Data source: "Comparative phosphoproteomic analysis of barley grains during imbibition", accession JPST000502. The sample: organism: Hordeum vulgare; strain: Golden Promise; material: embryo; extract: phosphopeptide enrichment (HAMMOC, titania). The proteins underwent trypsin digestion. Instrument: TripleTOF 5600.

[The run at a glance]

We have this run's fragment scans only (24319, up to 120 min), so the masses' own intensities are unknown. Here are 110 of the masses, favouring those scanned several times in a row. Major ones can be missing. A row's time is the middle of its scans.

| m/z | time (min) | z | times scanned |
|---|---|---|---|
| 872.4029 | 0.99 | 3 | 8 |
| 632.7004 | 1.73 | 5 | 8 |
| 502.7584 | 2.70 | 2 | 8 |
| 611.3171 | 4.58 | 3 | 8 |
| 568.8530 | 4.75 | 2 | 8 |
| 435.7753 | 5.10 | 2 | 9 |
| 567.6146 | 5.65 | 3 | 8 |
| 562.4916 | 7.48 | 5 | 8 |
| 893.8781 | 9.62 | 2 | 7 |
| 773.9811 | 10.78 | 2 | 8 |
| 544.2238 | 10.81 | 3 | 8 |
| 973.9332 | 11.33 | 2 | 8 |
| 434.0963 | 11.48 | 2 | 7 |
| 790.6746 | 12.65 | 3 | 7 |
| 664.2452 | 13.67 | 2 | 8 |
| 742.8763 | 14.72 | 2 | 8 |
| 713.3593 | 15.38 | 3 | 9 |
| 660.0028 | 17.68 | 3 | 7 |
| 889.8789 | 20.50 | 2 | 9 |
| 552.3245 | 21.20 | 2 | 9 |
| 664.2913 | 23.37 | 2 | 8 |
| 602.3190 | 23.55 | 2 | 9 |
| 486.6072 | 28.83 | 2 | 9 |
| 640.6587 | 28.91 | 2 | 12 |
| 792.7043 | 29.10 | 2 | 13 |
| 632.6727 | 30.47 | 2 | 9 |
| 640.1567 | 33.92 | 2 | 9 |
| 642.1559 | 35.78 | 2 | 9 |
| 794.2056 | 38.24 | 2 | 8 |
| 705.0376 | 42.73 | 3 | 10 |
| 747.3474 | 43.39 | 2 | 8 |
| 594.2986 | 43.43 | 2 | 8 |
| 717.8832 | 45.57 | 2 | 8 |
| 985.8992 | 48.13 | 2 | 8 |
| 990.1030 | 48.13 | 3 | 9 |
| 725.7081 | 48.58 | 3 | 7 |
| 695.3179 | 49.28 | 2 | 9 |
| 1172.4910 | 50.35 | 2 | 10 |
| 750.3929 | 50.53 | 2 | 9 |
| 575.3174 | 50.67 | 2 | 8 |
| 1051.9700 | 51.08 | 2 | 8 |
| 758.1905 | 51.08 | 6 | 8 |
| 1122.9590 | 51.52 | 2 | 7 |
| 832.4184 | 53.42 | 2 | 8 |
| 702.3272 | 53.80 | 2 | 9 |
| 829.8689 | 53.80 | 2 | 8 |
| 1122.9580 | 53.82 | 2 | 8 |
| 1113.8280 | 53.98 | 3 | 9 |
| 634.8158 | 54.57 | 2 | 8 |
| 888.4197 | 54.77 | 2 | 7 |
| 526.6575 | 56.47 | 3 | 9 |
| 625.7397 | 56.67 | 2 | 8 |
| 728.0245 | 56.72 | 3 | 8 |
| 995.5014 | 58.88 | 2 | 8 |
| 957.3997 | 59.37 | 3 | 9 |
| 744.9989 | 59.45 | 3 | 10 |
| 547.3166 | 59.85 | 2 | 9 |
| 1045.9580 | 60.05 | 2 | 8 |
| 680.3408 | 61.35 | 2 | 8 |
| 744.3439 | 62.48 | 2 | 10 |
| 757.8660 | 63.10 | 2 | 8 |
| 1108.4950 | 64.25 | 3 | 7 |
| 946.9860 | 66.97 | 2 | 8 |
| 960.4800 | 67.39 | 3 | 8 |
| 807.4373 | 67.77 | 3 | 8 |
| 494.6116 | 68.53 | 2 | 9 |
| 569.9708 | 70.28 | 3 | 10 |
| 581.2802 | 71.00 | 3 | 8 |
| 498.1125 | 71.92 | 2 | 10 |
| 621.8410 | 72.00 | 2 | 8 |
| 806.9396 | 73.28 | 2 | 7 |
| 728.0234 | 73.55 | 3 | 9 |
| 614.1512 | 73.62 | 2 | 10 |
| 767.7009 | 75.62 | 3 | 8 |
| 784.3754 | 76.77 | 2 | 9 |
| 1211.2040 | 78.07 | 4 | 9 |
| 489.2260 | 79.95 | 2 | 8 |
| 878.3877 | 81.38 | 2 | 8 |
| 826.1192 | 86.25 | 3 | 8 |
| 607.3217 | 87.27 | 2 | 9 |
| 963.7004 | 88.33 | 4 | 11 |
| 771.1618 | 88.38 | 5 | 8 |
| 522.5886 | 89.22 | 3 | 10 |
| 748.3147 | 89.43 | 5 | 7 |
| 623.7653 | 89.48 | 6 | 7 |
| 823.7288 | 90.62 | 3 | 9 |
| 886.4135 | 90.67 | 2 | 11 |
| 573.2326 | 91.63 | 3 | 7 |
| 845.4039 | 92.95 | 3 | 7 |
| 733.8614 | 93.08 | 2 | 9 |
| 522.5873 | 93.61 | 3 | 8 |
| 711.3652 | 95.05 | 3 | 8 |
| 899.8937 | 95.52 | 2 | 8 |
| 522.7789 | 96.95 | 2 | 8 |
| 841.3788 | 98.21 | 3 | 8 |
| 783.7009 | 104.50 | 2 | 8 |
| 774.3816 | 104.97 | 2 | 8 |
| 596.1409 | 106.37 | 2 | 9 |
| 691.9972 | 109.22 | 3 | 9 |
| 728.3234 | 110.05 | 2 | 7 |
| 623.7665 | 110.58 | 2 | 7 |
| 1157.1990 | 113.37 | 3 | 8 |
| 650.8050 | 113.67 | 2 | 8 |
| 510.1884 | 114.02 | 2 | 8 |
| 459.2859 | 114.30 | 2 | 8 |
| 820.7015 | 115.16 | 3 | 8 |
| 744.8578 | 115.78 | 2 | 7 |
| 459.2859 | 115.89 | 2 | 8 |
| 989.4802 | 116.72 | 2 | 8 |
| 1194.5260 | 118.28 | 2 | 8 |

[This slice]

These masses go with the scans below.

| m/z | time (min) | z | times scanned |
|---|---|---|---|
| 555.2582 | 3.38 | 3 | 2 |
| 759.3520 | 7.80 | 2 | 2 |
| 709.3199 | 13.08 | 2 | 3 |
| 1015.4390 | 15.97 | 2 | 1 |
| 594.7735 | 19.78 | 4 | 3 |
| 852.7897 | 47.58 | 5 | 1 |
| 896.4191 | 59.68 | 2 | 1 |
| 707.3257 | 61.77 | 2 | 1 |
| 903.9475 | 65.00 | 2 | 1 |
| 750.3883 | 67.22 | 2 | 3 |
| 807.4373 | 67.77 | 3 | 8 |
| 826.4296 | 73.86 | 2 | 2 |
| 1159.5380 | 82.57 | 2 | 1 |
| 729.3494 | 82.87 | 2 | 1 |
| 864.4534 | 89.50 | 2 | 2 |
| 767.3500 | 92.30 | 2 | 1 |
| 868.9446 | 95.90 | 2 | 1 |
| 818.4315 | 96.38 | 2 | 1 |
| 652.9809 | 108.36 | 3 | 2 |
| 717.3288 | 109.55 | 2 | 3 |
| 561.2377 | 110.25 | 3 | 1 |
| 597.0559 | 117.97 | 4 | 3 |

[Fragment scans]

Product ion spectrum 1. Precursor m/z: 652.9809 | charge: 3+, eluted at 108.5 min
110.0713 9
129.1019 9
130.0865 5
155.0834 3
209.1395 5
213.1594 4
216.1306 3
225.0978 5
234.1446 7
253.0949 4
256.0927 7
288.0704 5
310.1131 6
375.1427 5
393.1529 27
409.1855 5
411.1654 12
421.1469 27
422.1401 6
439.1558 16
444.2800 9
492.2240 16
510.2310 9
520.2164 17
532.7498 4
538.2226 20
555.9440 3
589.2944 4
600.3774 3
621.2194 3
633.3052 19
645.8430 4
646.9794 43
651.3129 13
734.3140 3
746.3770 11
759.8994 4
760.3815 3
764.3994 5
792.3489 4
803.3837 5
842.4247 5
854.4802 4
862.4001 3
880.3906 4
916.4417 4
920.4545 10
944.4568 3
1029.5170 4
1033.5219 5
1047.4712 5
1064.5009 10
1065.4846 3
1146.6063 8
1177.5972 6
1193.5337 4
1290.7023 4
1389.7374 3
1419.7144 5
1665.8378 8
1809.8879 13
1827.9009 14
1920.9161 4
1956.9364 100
Likeliest peptide: EGDHVIIGQC[+305.0682]RPLSK (highly likely)
Marked peaks:
  1956.9364 p
  646.9794 p-H2O+++
  421.1469 b4-H2O
  538.2226 b5
  633.3052 b6-H2O
  520.2164 b5-H2O
  439.1558 b4
  1827.9009 y14
  1809.8879 y14-H2O
  651.3129 b6
  411.1654 a4
  746.3770 b7-H2O
  110.0713 imm(H)
  444.2800 y4
  129.1019 y1-H2O
  510.2310 a5
  234.1446 y2
  310.1131 internal GDH
  225.0978 internal DH-CO
  764.3994 b7
  130.0865 y1-NH3
  409.1855 internal GDHV
  1419.7144 y10
  1193.5337 y8
  759.8994 y11++
  213.1594 internal VI
  253.0949 internal DH
  862.4001 b13++
  216.1306 y2-H2O
  600.3774 y5

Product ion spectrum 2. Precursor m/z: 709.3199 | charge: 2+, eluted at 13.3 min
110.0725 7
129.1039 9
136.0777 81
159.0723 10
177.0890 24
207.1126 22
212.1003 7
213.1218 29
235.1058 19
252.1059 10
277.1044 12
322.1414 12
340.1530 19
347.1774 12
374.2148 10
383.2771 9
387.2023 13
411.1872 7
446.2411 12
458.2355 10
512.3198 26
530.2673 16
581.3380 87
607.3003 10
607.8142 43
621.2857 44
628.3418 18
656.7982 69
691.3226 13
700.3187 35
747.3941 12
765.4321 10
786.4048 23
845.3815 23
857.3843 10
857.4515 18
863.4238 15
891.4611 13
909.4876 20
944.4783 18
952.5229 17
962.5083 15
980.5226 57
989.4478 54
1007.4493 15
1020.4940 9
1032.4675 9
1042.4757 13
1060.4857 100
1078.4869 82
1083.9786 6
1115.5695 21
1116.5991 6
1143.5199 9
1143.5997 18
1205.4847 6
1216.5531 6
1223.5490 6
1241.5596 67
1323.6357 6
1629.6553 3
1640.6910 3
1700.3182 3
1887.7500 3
Likeliest peptide: RLLES[+79.9663]PSGSAYAS (highly likely)
Marked peaks:
  1060.4857 b10-H2O
  581.3380 b5-H3PO4
  1078.4869 b10
  136.0777 imm(Y)
  656.7982 b12++
  1241.5596 b11
  980.5226 b10-H3PO4
  989.4478 b9-H2O
  621.2857 b11++
  607.8142 b12-H3PO4++
  700.3187 p-H2O++
  512.3198 b4
  177.0890 y2
  845.3815 b7-H2O
  207.1126 internal AY-CO
  909.4876 b9-H3PO4
  235.1058 internal AY
  340.1530 y3
  1143.5997 b11-H3PO4
  1007.4493 b9
  322.1414 y3-H2O
  765.4321 b7-H3PO4
  383.2771 b3
  411.1872 y4
  1223.5490 b11-H2O

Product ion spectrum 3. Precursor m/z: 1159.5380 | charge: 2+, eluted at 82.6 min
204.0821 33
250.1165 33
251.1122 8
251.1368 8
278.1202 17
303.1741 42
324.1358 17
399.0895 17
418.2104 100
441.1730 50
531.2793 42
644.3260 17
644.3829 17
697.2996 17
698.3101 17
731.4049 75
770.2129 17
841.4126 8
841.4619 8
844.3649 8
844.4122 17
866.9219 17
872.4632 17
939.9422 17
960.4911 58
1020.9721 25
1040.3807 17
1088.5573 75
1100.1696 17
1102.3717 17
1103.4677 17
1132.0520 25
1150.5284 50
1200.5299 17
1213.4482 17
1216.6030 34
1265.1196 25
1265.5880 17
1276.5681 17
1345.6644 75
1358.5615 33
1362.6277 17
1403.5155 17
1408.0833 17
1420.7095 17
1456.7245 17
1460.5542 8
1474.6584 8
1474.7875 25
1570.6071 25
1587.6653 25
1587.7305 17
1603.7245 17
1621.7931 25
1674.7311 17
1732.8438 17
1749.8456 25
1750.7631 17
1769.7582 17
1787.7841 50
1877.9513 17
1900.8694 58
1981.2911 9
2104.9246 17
Likeliest peptide: NYYQQFEEQQTQSLIDQR (almost certain)
Marked peaks:
  418.2104 y3
  1088.5573 y9
  1345.6644 y11
  731.4049 y6
  1900.8694 b15
  1787.7841 b14
  441.1730 b3
  1150.5284 p-H2O++
  531.2793 y4
  303.1741 y2
  250.1165 a2
  1358.5615 b10
  1621.7931 y13
  1020.9721 y16++
  1587.6653 b12
  1749.8456 y14
  644.3829 y5
  697.2996 b5
  866.9219 y14-NH3++
  1456.7245 y12-H2O
  1674.7311 b13
  1732.8438 y14-NH3
  1769.7582 b14-H2O
  841.4619 y7-H2O
  844.3649 b6

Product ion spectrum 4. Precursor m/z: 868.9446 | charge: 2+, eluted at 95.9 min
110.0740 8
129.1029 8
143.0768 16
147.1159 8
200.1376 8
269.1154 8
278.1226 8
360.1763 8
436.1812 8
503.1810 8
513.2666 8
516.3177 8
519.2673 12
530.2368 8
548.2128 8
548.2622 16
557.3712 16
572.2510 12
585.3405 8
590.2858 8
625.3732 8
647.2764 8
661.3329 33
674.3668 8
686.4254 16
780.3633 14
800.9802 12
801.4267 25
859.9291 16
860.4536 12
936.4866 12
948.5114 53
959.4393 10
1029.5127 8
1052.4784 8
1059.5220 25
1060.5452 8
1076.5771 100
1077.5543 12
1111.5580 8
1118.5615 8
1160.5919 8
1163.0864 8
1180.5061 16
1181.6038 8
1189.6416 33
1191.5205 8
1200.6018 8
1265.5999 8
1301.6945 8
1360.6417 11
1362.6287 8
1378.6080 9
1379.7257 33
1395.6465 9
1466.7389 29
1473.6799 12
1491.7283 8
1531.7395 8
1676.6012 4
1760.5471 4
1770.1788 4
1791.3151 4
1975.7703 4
Likeliest peptide: AAGASW[+3.9949]IQFDEPTLVK (highly likely)
Marked peaks:
  1076.5771 y9
  948.5114 y8
  1189.6416 y10
  1379.7257 y11
  661.3329 b7
  1466.7389 y12
  801.4267 y7
  1059.5220 y9-NH3
  557.3712 y5
  859.9291 p-H2O++
  1180.5061 b11
  1473.6799 b14-H2O
  1360.6417 b13-H2O
  1378.6080 b13
  129.1029 y1-H2O
  530.2368 b6-H2O
  1491.7283 b14

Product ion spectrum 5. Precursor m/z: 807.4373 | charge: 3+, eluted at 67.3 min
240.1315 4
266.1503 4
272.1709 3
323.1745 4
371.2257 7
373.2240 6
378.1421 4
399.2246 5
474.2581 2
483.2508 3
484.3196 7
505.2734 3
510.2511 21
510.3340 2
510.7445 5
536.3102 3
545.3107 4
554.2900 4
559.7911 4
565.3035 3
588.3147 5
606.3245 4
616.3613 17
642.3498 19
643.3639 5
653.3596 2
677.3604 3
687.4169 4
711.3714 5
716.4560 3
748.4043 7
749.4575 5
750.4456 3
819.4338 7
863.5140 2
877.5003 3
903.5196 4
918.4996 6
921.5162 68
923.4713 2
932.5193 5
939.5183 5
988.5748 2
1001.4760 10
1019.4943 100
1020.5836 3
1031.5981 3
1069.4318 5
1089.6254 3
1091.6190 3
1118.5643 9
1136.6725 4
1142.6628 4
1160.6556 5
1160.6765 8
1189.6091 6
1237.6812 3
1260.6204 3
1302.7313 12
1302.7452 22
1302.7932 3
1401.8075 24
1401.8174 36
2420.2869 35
Likeliest peptide: LKLEPPAPAATAAAVPIS[+79.9663]PATTPR (almost certain)
Marked peaks:
  1019.4943 y9
  921.5162 y9-H3PO4
  2420.2869 p
  1401.8075 b15
  1302.7452 b14
  510.2511 y9++
  642.3498 y6
  616.3613 b13++
  1001.4760 y9-H2O
  1118.5643 y10
  1160.6765 b12
  484.3196 b4
  373.2240 y3
  1189.6091 y11
  749.4575 b7
  643.3639 b14-NH3++
  711.3714 y7-H3PO4
  1142.6628 b12-H2O
  545.3107 y5
  378.1421 internal PIS[+79.9663]
  266.1503 internal PPA
  559.7911 y10++
  272.1709 y2
  1091.6190 y11-H3PO4
  1260.6204 y12
  536.3102 b11-H2O++
  1020.5836 y10-H3PO4
  1089.6254 b11
  988.5748 b10
  474.2581 y4

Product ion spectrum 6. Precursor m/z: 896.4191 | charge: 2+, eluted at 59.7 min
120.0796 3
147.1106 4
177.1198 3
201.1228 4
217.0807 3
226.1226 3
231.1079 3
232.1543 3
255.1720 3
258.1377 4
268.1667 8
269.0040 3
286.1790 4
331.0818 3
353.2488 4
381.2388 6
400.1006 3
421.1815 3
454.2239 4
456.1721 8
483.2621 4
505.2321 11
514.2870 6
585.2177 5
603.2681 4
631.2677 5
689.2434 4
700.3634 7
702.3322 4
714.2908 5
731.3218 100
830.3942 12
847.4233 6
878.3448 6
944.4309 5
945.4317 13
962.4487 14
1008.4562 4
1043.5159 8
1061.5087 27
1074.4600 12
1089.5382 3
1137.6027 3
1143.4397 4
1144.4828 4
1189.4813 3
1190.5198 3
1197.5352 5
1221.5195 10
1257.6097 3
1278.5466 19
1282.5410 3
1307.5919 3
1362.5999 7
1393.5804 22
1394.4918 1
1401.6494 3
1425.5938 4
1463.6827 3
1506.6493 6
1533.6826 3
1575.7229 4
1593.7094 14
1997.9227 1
Likeliest peptide: VVSIDGFEDVPENDEK (almost certain)
Marked peaks:
  731.3218 y6
  1061.5087 b10
  1393.5804 y12
  1278.5466 y11
  962.4487 b9
  1593.7094 y14
  945.4317 y8
  830.3942 y7
  1074.4600 y9
  505.2321 y4
  1221.5195 y10
  456.1721 internal PEND
  268.1667 b3-H2O
  1043.5159 b10-H2O
  700.3634 b7-H2O
  514.2870 b5
  1506.6493 y13
  847.4233 b8
  631.2677 y11-NH3++
  714.2908 y6-NH3
  944.4309 b9-H2O
  585.2177 internal PENDE
  201.1228 internal SI
  286.1790 b3
  147.1106 y1
  120.0796 imm(F)
  1401.6494 b13

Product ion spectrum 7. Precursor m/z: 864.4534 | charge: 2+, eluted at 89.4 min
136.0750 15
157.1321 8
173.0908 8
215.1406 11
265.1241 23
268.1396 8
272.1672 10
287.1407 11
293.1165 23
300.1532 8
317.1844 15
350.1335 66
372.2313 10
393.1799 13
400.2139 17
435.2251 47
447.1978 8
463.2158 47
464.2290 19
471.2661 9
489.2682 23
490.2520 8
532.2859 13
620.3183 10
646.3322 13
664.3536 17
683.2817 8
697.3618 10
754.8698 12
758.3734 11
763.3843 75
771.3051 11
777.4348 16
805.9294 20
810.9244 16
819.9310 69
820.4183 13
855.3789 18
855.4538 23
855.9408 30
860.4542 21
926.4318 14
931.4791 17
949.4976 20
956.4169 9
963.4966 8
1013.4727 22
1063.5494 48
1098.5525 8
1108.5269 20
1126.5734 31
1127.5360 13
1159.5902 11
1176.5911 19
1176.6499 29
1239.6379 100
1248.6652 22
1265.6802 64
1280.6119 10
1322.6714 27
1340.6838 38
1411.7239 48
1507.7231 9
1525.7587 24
Likeliest peptide: YEGLPSAHASLLTANLA (almost certain)
Marked peaks:
  1239.6379 b12
  763.3843 b15++
  819.9310 b16++
  350.1335 b3
  1265.6802 y13
  1411.7239 b14
  435.2251 a4
  463.2158 b4
  1340.6838 b13
  1126.5734 b11
  855.9408 p-NH3++
  1322.6714 b13-H2O
  1525.7587 b15
  855.4538 p-H2O++
  293.1165 b2
  489.2682 y5
  1013.4727 b10
  1248.6652 y13-NH3
  1108.5269 b11-H2O
  464.2290 internal PSAHA
  810.9244 b16-H2O++
  136.0750 imm(Y)
  317.1844 y3
  926.4318 b9
  754.8698 b15-NH3++
  215.1406 internal LT
  620.3183 b12++
  697.3618 b14-H2O++
  173.0908 internal TA
  300.1532 y3-NH3
  1098.5525 a11

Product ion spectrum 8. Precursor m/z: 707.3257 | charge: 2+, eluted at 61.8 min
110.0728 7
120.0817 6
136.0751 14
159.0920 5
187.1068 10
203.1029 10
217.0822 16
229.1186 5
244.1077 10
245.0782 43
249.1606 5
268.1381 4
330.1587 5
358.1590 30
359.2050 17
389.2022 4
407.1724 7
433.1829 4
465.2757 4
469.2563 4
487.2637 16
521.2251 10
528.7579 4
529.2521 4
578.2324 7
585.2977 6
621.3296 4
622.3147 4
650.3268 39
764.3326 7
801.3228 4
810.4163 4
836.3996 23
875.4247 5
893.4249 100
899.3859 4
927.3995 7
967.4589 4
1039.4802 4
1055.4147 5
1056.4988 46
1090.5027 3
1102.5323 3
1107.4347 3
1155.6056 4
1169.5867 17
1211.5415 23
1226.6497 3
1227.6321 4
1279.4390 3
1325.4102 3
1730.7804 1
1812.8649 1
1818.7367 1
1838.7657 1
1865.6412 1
Likeliest peptide: DELYGWYQRPS (almost certain)
Marked peaks:
  893.4249 y7
  1056.4988 y8
  245.0782 b2
  650.3268 y5
  358.1590 b3
  836.3996 y6
  1211.5415 b9
  359.2050 y3
  1169.5867 y9
  217.0822 a2
  487.2637 y4
  136.0751 imm(Y)
  521.2251 b4
  203.1029 y2
  244.1077 internal GW
  407.1724 internal YGW
  764.3326 b6
  927.3995 b7
  585.2977 y9++
  159.0920 imm(W)
  875.4247 y7-H2O
  469.2563 y4-H2O
  528.7579 y8++
  1039.4802 y8-NH3

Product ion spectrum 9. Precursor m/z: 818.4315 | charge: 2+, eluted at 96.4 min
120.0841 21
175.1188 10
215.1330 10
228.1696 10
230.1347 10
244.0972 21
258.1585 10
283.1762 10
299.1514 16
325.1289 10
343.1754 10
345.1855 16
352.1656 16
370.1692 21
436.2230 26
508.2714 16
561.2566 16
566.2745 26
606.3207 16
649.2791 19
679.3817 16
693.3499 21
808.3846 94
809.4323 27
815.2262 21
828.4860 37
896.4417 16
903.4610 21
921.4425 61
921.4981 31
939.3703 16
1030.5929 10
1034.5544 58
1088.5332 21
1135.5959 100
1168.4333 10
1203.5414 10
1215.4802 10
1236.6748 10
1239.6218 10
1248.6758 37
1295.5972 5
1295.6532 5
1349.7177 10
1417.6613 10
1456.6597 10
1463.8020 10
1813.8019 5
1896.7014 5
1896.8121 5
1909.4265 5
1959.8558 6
Likeliest peptide: ATNTLTLIDSGIGMTK (almost certain)
Marked peaks:
  1135.5959 y11
  808.3846 y8
  1034.5544 y10
  1248.6758 y12
  828.4860 b8
  809.4323 p-H2O++
  436.2230 y4
  693.3499 y7
  370.1692 b4-H2O
  903.4610 y9-H2O
  606.3207 y6
  1349.7177 y13
  1463.8020 y14

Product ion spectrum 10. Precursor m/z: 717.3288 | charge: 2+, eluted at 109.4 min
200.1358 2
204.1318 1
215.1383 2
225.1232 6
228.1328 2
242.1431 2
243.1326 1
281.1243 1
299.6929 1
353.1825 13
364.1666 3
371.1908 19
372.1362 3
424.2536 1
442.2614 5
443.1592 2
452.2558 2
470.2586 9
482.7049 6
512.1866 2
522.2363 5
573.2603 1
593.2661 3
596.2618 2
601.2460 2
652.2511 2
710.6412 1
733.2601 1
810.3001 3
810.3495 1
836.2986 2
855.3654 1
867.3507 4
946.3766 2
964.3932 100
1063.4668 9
Likeliest peptide: ELQVPGGC[+57.0215]ASAC[+57.0215]GK (almost certain)
Marked peaks:
  964.3932 y10
  371.1908 b3
  353.1825 b3-H2O
  470.2586 b4
  1063.4668 y11
  482.7049 y10++
  225.1232 b2-H2O
  442.2614 a4
  522.2363 y5
  867.3507 y9
  593.2661 y6
  364.1666 y3
  452.2558 b4-H2O
  596.2618 y12++
  946.3766 y10-H2O
  215.1383 a2
  228.1328 internal QV
  243.1326 b2
  204.1318 y2

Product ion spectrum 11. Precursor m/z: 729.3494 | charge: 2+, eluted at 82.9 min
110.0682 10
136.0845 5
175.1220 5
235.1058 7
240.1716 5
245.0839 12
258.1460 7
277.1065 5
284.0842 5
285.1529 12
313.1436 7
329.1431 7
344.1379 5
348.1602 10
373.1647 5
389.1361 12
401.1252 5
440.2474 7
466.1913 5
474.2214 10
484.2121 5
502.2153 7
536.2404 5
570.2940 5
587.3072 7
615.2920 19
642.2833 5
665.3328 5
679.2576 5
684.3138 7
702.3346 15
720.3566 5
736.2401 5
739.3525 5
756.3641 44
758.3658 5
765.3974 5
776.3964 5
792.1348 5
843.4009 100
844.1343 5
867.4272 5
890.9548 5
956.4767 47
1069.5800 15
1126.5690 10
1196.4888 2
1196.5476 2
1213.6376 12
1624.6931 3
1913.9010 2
Likeliest peptide: DESGLLSPYSFSR (almost certain)
Marked peaks:
  843.4009 y7
  956.4767 y8
  756.3641 y6
  615.2920 b6
  702.3346 b7
  1069.5800 y9
  389.1361 b4
  1213.6376 y11
  474.2214 a5
  1126.5690 y10
  502.2153 b5
  235.1058 internal SF
  258.1460 internal SGL
  587.3072 a6
  684.3138 b7-H2O
  739.3525 y6-NH3
  175.1220 y1
  484.2121 b5-H2O
  642.2833 y5-NH3
  720.3566 p-H2O++
  1196.5476 b11

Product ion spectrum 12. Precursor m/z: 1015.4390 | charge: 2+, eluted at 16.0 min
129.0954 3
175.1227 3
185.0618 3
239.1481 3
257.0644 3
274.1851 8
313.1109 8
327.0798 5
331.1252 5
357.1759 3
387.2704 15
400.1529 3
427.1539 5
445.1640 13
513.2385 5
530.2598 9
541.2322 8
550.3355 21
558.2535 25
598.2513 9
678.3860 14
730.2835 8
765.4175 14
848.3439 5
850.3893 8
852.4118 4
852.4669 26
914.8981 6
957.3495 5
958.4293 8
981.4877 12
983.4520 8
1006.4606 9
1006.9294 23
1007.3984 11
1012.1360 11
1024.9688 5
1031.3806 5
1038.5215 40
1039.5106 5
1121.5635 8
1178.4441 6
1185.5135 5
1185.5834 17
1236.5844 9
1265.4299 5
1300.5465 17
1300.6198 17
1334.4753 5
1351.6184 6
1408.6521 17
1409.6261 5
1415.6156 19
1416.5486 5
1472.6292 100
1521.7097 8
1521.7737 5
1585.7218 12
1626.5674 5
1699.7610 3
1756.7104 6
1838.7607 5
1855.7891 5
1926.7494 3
Likeliest peptide: NSENLGDDM[+15.9949]GESSGAYIVR (almost certain)
Marked peaks:
  1472.6292 y14
  1038.5215 y10
  852.4669 y8
  558.2535 b5
  1006.9294 p-NH3++
  550.3355 y4
  1415.6156 y13
  387.2704 y3
  678.3860 y6
  765.4175 y7
  445.1640 b4
  981.4877 y9
  1585.7218 y15
  530.2598 a5
  1236.5844 y12-CH4SO
  598.2513 b6-NH3
  1521.7097 y15-CH4SO
  1121.5635 y11-CH4SO
  958.4293 y18++
  274.1851 y2
  313.1109 b3-H2O
  541.2322 b5-NH3
  850.3893 y16++
  1351.6184 y13-CH4SO
  1756.7104 b17
  914.8981 y17++
  1178.4441 b11
  427.1539 b4-H2O
  331.1252 b3
  1031.3806 b10-H2O
  1334.4753 b13-H2O
  1416.5486 b15-CH4SO
  1626.5674 b16-NH3
  1838.7607 b18-NH3
  1855.7891 b18
  1699.7610 y16
  357.1759 internal ENL

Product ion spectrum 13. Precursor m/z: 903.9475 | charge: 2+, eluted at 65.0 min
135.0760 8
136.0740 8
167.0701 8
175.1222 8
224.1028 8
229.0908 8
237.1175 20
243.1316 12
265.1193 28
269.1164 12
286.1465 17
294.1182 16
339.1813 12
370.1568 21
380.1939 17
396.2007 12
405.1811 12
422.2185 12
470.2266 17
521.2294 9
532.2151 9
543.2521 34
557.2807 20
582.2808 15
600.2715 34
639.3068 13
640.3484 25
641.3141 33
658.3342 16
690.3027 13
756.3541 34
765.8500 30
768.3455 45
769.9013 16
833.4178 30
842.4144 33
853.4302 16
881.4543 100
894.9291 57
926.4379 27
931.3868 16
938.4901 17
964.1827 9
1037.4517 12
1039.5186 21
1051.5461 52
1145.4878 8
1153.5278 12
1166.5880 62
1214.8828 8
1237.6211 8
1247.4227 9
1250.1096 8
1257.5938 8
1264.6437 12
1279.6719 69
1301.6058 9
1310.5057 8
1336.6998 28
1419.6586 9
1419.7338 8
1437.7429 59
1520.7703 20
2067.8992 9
Likeliest peptide: GGNKGEGPAIGIDLGTTYS (almost certain)
Marked peaks:
  881.4543 b10
  1279.6719 b14
  1166.5880 b13
  1437.7429 b16
  894.9291 p-H2O++
  1051.5461 b12
  543.2521 b6
  600.2715 b7
  756.3541 y7
  641.3141 y6
  842.4144 b18-H2O++
  265.1193 internal TY
  1336.6998 b15
  926.4379 y9
  640.3484 b14++
  1039.5186 y10
  370.1568 y3
  1520.7703 b17-H2O
  769.9013 b17++
  269.1164 y2
  339.1813 b4-H2O
  396.2007 b5-H2O
  1264.6437 y13
  136.0740 imm(Y)
  229.0908 b3
  1419.7338 b16-H2O

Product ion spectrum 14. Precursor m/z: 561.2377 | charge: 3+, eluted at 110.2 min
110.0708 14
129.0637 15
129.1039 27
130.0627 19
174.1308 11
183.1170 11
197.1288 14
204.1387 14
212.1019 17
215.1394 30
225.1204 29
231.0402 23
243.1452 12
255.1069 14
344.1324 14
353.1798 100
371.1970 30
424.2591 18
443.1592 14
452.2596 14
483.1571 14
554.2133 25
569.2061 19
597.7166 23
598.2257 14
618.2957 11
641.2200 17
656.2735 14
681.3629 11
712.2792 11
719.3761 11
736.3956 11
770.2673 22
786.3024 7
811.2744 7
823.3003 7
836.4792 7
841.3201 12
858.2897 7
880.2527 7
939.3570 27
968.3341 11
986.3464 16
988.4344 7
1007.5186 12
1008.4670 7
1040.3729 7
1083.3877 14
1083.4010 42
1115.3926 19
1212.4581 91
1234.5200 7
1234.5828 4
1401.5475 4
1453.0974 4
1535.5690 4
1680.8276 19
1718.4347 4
Against scan 10, the neutral mass is about 248.05 Da heavier. Recurring here: that scan's b3. Shifted by that mass: scan 10's y5 to 770.2673, y6 to 841.3201, y9 to 1115.3926, y10 to 1212.4581.
Likeliest peptide: ELQVPGGC[+57.0215]ASAC[+305.0682]GK (highly likely)
Marked peaks:
  353.1798 b3-H2O
  1212.4581 y10
  215.1394 a2
  371.1970 b3
  225.1204 b2-H2O
  129.1039 y1-H2O
  597.7166 y10-H2O++
  770.2673 y5
  1115.3926 y9
  212.1019 internal PGG
  841.3201 y6
  681.3629 b7
  823.3003 y6-H2O
  1040.3729 y8-H2O
  1535.5690 b13

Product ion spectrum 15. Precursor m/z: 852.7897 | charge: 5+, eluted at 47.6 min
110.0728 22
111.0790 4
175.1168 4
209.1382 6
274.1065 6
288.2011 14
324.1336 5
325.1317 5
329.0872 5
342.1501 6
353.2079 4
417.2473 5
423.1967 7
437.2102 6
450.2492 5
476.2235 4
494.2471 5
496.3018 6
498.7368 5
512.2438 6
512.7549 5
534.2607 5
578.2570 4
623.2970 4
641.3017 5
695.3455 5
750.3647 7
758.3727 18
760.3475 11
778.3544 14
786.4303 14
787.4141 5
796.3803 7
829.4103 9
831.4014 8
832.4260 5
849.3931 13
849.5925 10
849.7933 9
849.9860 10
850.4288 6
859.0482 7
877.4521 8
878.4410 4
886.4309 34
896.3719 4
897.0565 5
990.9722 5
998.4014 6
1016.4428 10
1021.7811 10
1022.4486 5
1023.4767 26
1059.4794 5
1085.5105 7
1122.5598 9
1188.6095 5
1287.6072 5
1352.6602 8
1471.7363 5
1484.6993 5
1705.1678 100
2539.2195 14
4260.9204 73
Likeliest peptide: EGLHGFHVHALGDTTN[+0.9840]GC[+57.0215]MSTGPHFNPAGHVHGAPEDEIR (about even); alternatively EGLHGFHVHALGDTTNGC[+57.0215]MSTGPHFN[+0.9840]PAGHVHGAPEDEIR (less likely); alternatively EGLHGFHVHALGDTTNGC[+57.0215]MSTGPHFNPAGHVHGAPEDEIR as its M+1 isotope (less likely)
The extra dalton could be deamidation or an isotope peak.
Marked peaks (best match):
  886.4309 y8
  1023.4767 y9
  110.0728 imm(H)
  758.3727 y6
  288.2011 y2
  778.3544 b7
  849.3931 p-NH3^5
  760.3475 b7-H2O
  849.5925 p-NH3^5 isotope
  829.4103 y7
  849.7933 p-NH3^5 2nd isotope
  1122.5598 y10
  1352.6602 b13-H2O
  1085.5105 b10
  750.3647 a7
  512.2438 y9++
  437.2102 b4
  534.2607 b10-H2O++
  641.3017 b6
  1484.6993 y14
  417.2473 y3
  498.7368 b9-H2O++
  1471.7363 b14
  175.1168 y1
  476.2235 b5-H2O
  623.2970 b6-H2O

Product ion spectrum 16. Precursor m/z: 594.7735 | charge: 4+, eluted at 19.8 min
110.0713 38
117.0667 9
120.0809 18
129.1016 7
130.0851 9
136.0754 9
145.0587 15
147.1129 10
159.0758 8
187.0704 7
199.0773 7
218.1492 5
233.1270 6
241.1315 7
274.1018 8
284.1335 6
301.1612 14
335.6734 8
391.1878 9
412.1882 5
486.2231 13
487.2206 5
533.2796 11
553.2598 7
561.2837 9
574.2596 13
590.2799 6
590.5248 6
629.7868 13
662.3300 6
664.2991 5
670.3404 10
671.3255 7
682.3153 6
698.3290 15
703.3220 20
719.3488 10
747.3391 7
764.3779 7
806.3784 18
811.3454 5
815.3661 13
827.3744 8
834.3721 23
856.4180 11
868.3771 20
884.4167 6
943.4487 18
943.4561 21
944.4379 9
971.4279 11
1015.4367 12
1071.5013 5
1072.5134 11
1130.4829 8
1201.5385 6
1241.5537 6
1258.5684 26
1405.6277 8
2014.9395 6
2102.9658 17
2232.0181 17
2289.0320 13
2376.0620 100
Likeliest peptide: SGESGRPYHFGEESYREW[+3.9949]AK (more likely than not)
Marked peaks:
  2376.0620 p
  110.0713 imm(H)
  1258.5684 y10
  834.3721 b8
  943.4561 y7
  703.3220 y11++
  806.3784 a8
  120.0809 imm(F)
  2102.9658 y17
  2232.0181 y18
  145.0587 b2
  301.1612 internal SGR
  629.7868 y10++
  486.2231 b9++
  2289.0320 y19
  574.2596 b6
  856.4180 y6
  1072.5134 y8
  971.4279 b9
  147.1129 y1
  130.0851 y1-NH3
  117.0667 a2
  136.0754 imm(Y)
  1405.6277 y11
  274.1018 b3
  159.0758 internal GE-CO
  129.1016 y1-H2O
  187.0704 internal GE
  590.2799 p-H2O++++
  1241.5537 y10-NH3
  590.5248 p-NH3++++
  1201.5385 y9
  218.1492 y2

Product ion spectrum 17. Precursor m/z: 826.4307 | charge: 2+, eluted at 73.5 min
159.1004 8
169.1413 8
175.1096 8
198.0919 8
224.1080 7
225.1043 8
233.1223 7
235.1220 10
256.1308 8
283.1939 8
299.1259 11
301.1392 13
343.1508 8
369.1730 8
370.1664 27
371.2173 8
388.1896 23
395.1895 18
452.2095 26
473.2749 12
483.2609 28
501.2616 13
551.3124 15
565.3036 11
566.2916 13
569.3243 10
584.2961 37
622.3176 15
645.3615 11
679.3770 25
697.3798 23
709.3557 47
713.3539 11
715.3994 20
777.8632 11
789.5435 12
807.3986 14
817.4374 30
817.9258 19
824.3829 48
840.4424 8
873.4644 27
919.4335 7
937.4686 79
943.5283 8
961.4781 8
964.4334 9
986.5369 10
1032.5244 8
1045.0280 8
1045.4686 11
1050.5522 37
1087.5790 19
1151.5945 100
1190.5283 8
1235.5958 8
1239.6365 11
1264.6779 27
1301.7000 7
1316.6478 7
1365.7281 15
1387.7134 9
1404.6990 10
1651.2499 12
Relative to scan 9, the neutral mass is about 16.00 Da heavier. Shifted by that mass: scan 9's y4 to 452.2095, y6 to 622.3176, y7 to 709.3557, y8 to 824.3829, y10 to 1050.5522.
Likeliest peptide: ATNTLTLIDSGIGM[+15.9949]TK (almost certain)
Marked peaks:
  1151.5945 y11
  937.4686 y9
  824.3829 y8
  709.3557 y7
  1050.5522 y10
  584.2961 b6-H2O
  817.4374 p-H2O++
  483.2609 b5-H2O
  370.1664 b4-H2O
  873.4644 y9-CH4SO
  1264.6779 y12
  452.2095 y4
  697.3798 b7-H2O
  388.1896 b4
  715.3994 b7
  817.9258 p-NH3++
  1087.5790 b11
  395.1895 y3
  622.3176 y6
  1365.7281 y13
  501.2616 b5
  473.2749 a5
  565.3036 y5
  645.3615 y7-CH4SO
  1239.6365 b13-H2O
  1404.6990 b14
  943.5283 b9
  1032.5244 y10-H2O

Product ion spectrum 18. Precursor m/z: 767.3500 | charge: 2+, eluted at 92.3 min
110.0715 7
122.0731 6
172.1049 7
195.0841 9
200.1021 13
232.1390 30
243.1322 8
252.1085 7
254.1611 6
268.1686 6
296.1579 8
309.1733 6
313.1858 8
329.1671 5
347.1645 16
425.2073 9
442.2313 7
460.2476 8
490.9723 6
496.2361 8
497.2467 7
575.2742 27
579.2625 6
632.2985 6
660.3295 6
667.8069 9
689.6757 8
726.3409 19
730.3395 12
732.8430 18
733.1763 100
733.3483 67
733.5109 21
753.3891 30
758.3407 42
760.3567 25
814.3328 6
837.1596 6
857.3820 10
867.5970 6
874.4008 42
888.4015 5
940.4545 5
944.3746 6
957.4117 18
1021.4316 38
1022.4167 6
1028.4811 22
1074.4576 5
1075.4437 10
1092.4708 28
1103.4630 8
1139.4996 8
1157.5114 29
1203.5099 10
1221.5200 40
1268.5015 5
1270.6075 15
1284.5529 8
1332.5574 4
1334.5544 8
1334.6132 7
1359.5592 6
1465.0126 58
Likeliest peptide: QAIEAM[+15.9949]NGQDLDGR (almost certain)
Marked peaks:
  758.3407 p-H2O++
  874.4008 y8
  1221.5200 y11
  1021.4316 y9
  232.1390 y2
  1157.5114 y11-CH4SO
  1092.4708 y10
  575.2742 y5
  760.3567 y7
  347.1645 y3
  200.1021 b2
  857.3820 y8-NH3
  1075.4437 y10-NH3
  1203.5099 y11-H2O
  425.2073 b4-NH3
  667.8069 y12++
  243.1322 internal IE
  296.1579 b3-NH3
  313.1858 b3
  460.2476 y4
  496.2361 b5-NH3
  1284.5529 b12-H2O
  442.2313 b4
  172.1049 a2
  1334.6132 y12
  814.3328 b8-NH3
  1359.5592 b13
  1074.4576 b10

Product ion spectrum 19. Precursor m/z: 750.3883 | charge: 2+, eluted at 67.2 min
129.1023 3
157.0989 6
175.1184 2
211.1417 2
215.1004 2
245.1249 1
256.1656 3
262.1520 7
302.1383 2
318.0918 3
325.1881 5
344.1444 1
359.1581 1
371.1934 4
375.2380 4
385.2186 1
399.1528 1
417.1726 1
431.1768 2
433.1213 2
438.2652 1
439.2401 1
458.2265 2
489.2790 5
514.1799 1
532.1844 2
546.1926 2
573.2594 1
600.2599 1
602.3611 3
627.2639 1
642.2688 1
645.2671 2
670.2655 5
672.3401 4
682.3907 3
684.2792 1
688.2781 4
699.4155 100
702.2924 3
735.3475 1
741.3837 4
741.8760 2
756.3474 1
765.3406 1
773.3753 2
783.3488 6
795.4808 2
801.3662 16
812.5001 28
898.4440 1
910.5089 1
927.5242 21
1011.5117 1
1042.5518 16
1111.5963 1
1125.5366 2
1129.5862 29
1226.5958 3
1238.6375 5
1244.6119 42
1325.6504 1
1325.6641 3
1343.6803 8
Likeliest peptide: GVVDSDDLPLNISR (almost certain)
Marked peaks:
  699.4155 y6
  1244.6119 y11
  1129.5862 y10
  812.5001 y7
  927.5242 y8
  1042.5518 y9
  801.3662 b8
  1343.6803 y12
  262.1520 y2
  783.3488 b8-H2O
  157.0989 b2
  325.1881 internal PLN
  1238.6375 b12
  489.2790 y4
  670.2655 b7-H2O
  672.3401 y12++
  371.1934 b4
  741.3837 p-H2O++
  375.2380 y3
  688.2781 b7
  256.1656 b3
  1226.5958 y11-H2O
  682.3907 y6-NH3
  1325.6641 b13
  602.3611 y5
  318.0918 internal DSD
  129.1023 a2
  1125.5366 b11
  175.1184 y1
  433.1213 internal DSDD
  458.2265 b5
  795.4808 y7-NH3
  431.1768 internal SDDL
  741.8760 p-NH3++
  1011.5117 b10
  573.2594 b6
  910.5089 y8-NH3
  1111.5963 y10-H2O
  245.1249 y2-NH3
  344.1444 internal DDL

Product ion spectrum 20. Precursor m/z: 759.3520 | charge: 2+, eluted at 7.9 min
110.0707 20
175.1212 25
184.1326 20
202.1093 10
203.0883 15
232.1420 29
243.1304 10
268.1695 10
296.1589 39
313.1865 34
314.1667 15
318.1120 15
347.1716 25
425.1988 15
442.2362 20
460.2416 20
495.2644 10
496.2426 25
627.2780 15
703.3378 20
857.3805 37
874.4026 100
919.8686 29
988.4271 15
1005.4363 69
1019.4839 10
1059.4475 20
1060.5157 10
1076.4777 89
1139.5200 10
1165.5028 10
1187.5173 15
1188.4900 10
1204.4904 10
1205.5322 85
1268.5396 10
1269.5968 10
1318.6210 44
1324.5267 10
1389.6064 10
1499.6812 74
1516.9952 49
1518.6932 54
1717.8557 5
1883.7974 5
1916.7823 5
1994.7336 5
Relative to scan 18, the neutral mass is about 16.00 Da lighter. Recurring here: scan 18's b3, b4, y2, y3 and y8. Shifted by that mass: that scan's y9 to 1005.4363, y10 to 1076.4777, y11 to 1205.5322, y12 to 1318.6210.
Likeliest peptide: QAIEAMNGQDLDGR (almost certain)
Marked peaks:
  874.4026 y8
  1076.4777 y10
  1205.5322 y11
  1005.4363 y9
  1318.6210 y12
  296.1589 b3-NH3
  857.3805 y8-NH3
  313.1865 b3
  232.1420 y2
  175.1212 y1
  347.1716 y3
  496.2426 b5-NH3
  442.2362 b4
  703.3378 y6
  1059.4475 y10-NH3
  203.0883 internal AM
  425.1988 b4-NH3
  627.2780 b6-NH3
  988.4271 y9-NH3
  1187.5173 y11-H2O
  495.2644 b5-H2O
  1188.4900 y11-NH3
  1268.5396 b12-H2O

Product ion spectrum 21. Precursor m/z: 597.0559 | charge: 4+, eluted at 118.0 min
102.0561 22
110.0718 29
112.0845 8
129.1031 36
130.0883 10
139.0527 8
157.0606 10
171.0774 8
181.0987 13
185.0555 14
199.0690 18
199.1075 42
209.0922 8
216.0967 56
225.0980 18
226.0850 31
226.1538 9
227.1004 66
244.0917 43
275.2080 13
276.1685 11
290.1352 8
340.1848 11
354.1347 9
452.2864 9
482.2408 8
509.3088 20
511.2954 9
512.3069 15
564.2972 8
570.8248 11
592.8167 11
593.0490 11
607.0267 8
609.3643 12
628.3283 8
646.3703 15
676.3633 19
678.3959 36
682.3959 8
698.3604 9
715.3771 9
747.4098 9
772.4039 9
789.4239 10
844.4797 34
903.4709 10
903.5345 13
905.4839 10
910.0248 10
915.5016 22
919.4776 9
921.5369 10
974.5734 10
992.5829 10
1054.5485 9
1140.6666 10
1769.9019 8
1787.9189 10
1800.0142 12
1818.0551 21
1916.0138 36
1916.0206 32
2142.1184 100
Likeliest peptide: no peptide assigned

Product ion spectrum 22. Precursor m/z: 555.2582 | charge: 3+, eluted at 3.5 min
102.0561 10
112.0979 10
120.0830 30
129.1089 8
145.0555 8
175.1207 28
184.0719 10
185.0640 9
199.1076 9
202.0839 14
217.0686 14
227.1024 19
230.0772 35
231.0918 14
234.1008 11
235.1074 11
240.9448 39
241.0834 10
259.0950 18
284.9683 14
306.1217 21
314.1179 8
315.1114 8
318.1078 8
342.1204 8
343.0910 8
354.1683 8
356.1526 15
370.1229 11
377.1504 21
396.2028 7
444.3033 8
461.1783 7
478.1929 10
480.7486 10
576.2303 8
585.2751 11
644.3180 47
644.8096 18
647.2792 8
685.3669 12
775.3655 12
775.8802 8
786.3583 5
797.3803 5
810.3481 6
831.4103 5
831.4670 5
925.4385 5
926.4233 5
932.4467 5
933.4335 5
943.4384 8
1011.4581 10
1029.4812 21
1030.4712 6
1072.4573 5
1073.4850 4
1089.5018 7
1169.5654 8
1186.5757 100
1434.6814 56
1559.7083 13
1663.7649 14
Likeliest peptide: NDFTPEEEEEIRR (almost certain)
Marked peaks:
  1186.5757 y9
  1434.6814 y11
  644.3180 y10++
  230.0772 b2
  120.0830 imm(F)
  175.1207 y1
  377.1504 b3
  227.1024 internal PE
  259.0950 internal EE
  202.0839 a2
  1663.7649 p
  775.3655 y12++
  685.3669 y5-NH3
  585.2751 y9-NH3++
  480.7486 y7++
  478.1929 b4
  102.0561 imm(E)
  241.0834 internal EE-H2O
  199.1076 internal TP
  943.4384 y7-NH3
  444.3033 y3
  1169.5654 y9-NH3
  1089.5018 y8

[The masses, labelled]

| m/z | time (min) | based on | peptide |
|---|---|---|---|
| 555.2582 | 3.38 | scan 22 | NDFTPEEEEEIRR |
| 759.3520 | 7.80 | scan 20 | QAIEAMNGQDLDGR |
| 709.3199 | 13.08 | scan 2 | RLLES[+79.9663]PSGSAYAS |
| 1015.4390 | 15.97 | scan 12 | NSENLGDDM[+15.9949]GESSGAYIVR |
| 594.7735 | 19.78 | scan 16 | SGESGRPYHFGEESYREW[+3.9949]AK (uncertain) |
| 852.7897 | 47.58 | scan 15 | EGLHGFHVHALGDTTN[+0.9840]GC[+57.0215]MSTGPHFNPAGHVHGAPEDEIR (uncertain) |
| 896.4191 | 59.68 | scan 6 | VVSIDGFEDVPENDEK |
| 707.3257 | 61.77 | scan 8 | DELYGWYQRPS |
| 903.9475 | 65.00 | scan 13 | GGNKGEGPAIGIDLGTTYS |
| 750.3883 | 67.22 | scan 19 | GVVDSDDLPLNISR |
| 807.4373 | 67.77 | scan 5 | LKLEPPAPAATAAAVPIS[+79.9663]PATTPR |
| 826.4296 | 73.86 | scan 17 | ATNTLTLIDSGIGM[+15.9949]TK |
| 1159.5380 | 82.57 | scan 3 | NYYQQFEEQQTQSLIDQR |
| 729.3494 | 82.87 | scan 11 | DESGLLSPYSFSR |
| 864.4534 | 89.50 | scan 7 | YEGLPSAHASLLTANLA |
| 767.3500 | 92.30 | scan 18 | QAIEAM[+15.9949]NGQDLDGR |
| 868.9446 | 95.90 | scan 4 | AAGASW[+3.9949]IQFDEPTLVK |
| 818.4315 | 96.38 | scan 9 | ATNTLTLIDSGIGMTK |
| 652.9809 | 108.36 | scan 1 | EGDHVIIGQC[+305.0682]RPLSK |
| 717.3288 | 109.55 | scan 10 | ELQVPGGC[+57.0215]ASAC[+57.0215]GK |
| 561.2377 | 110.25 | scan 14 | ELQVPGGC[+57.0215]ASAC[+305.0682]GK |
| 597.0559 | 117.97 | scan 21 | unknown |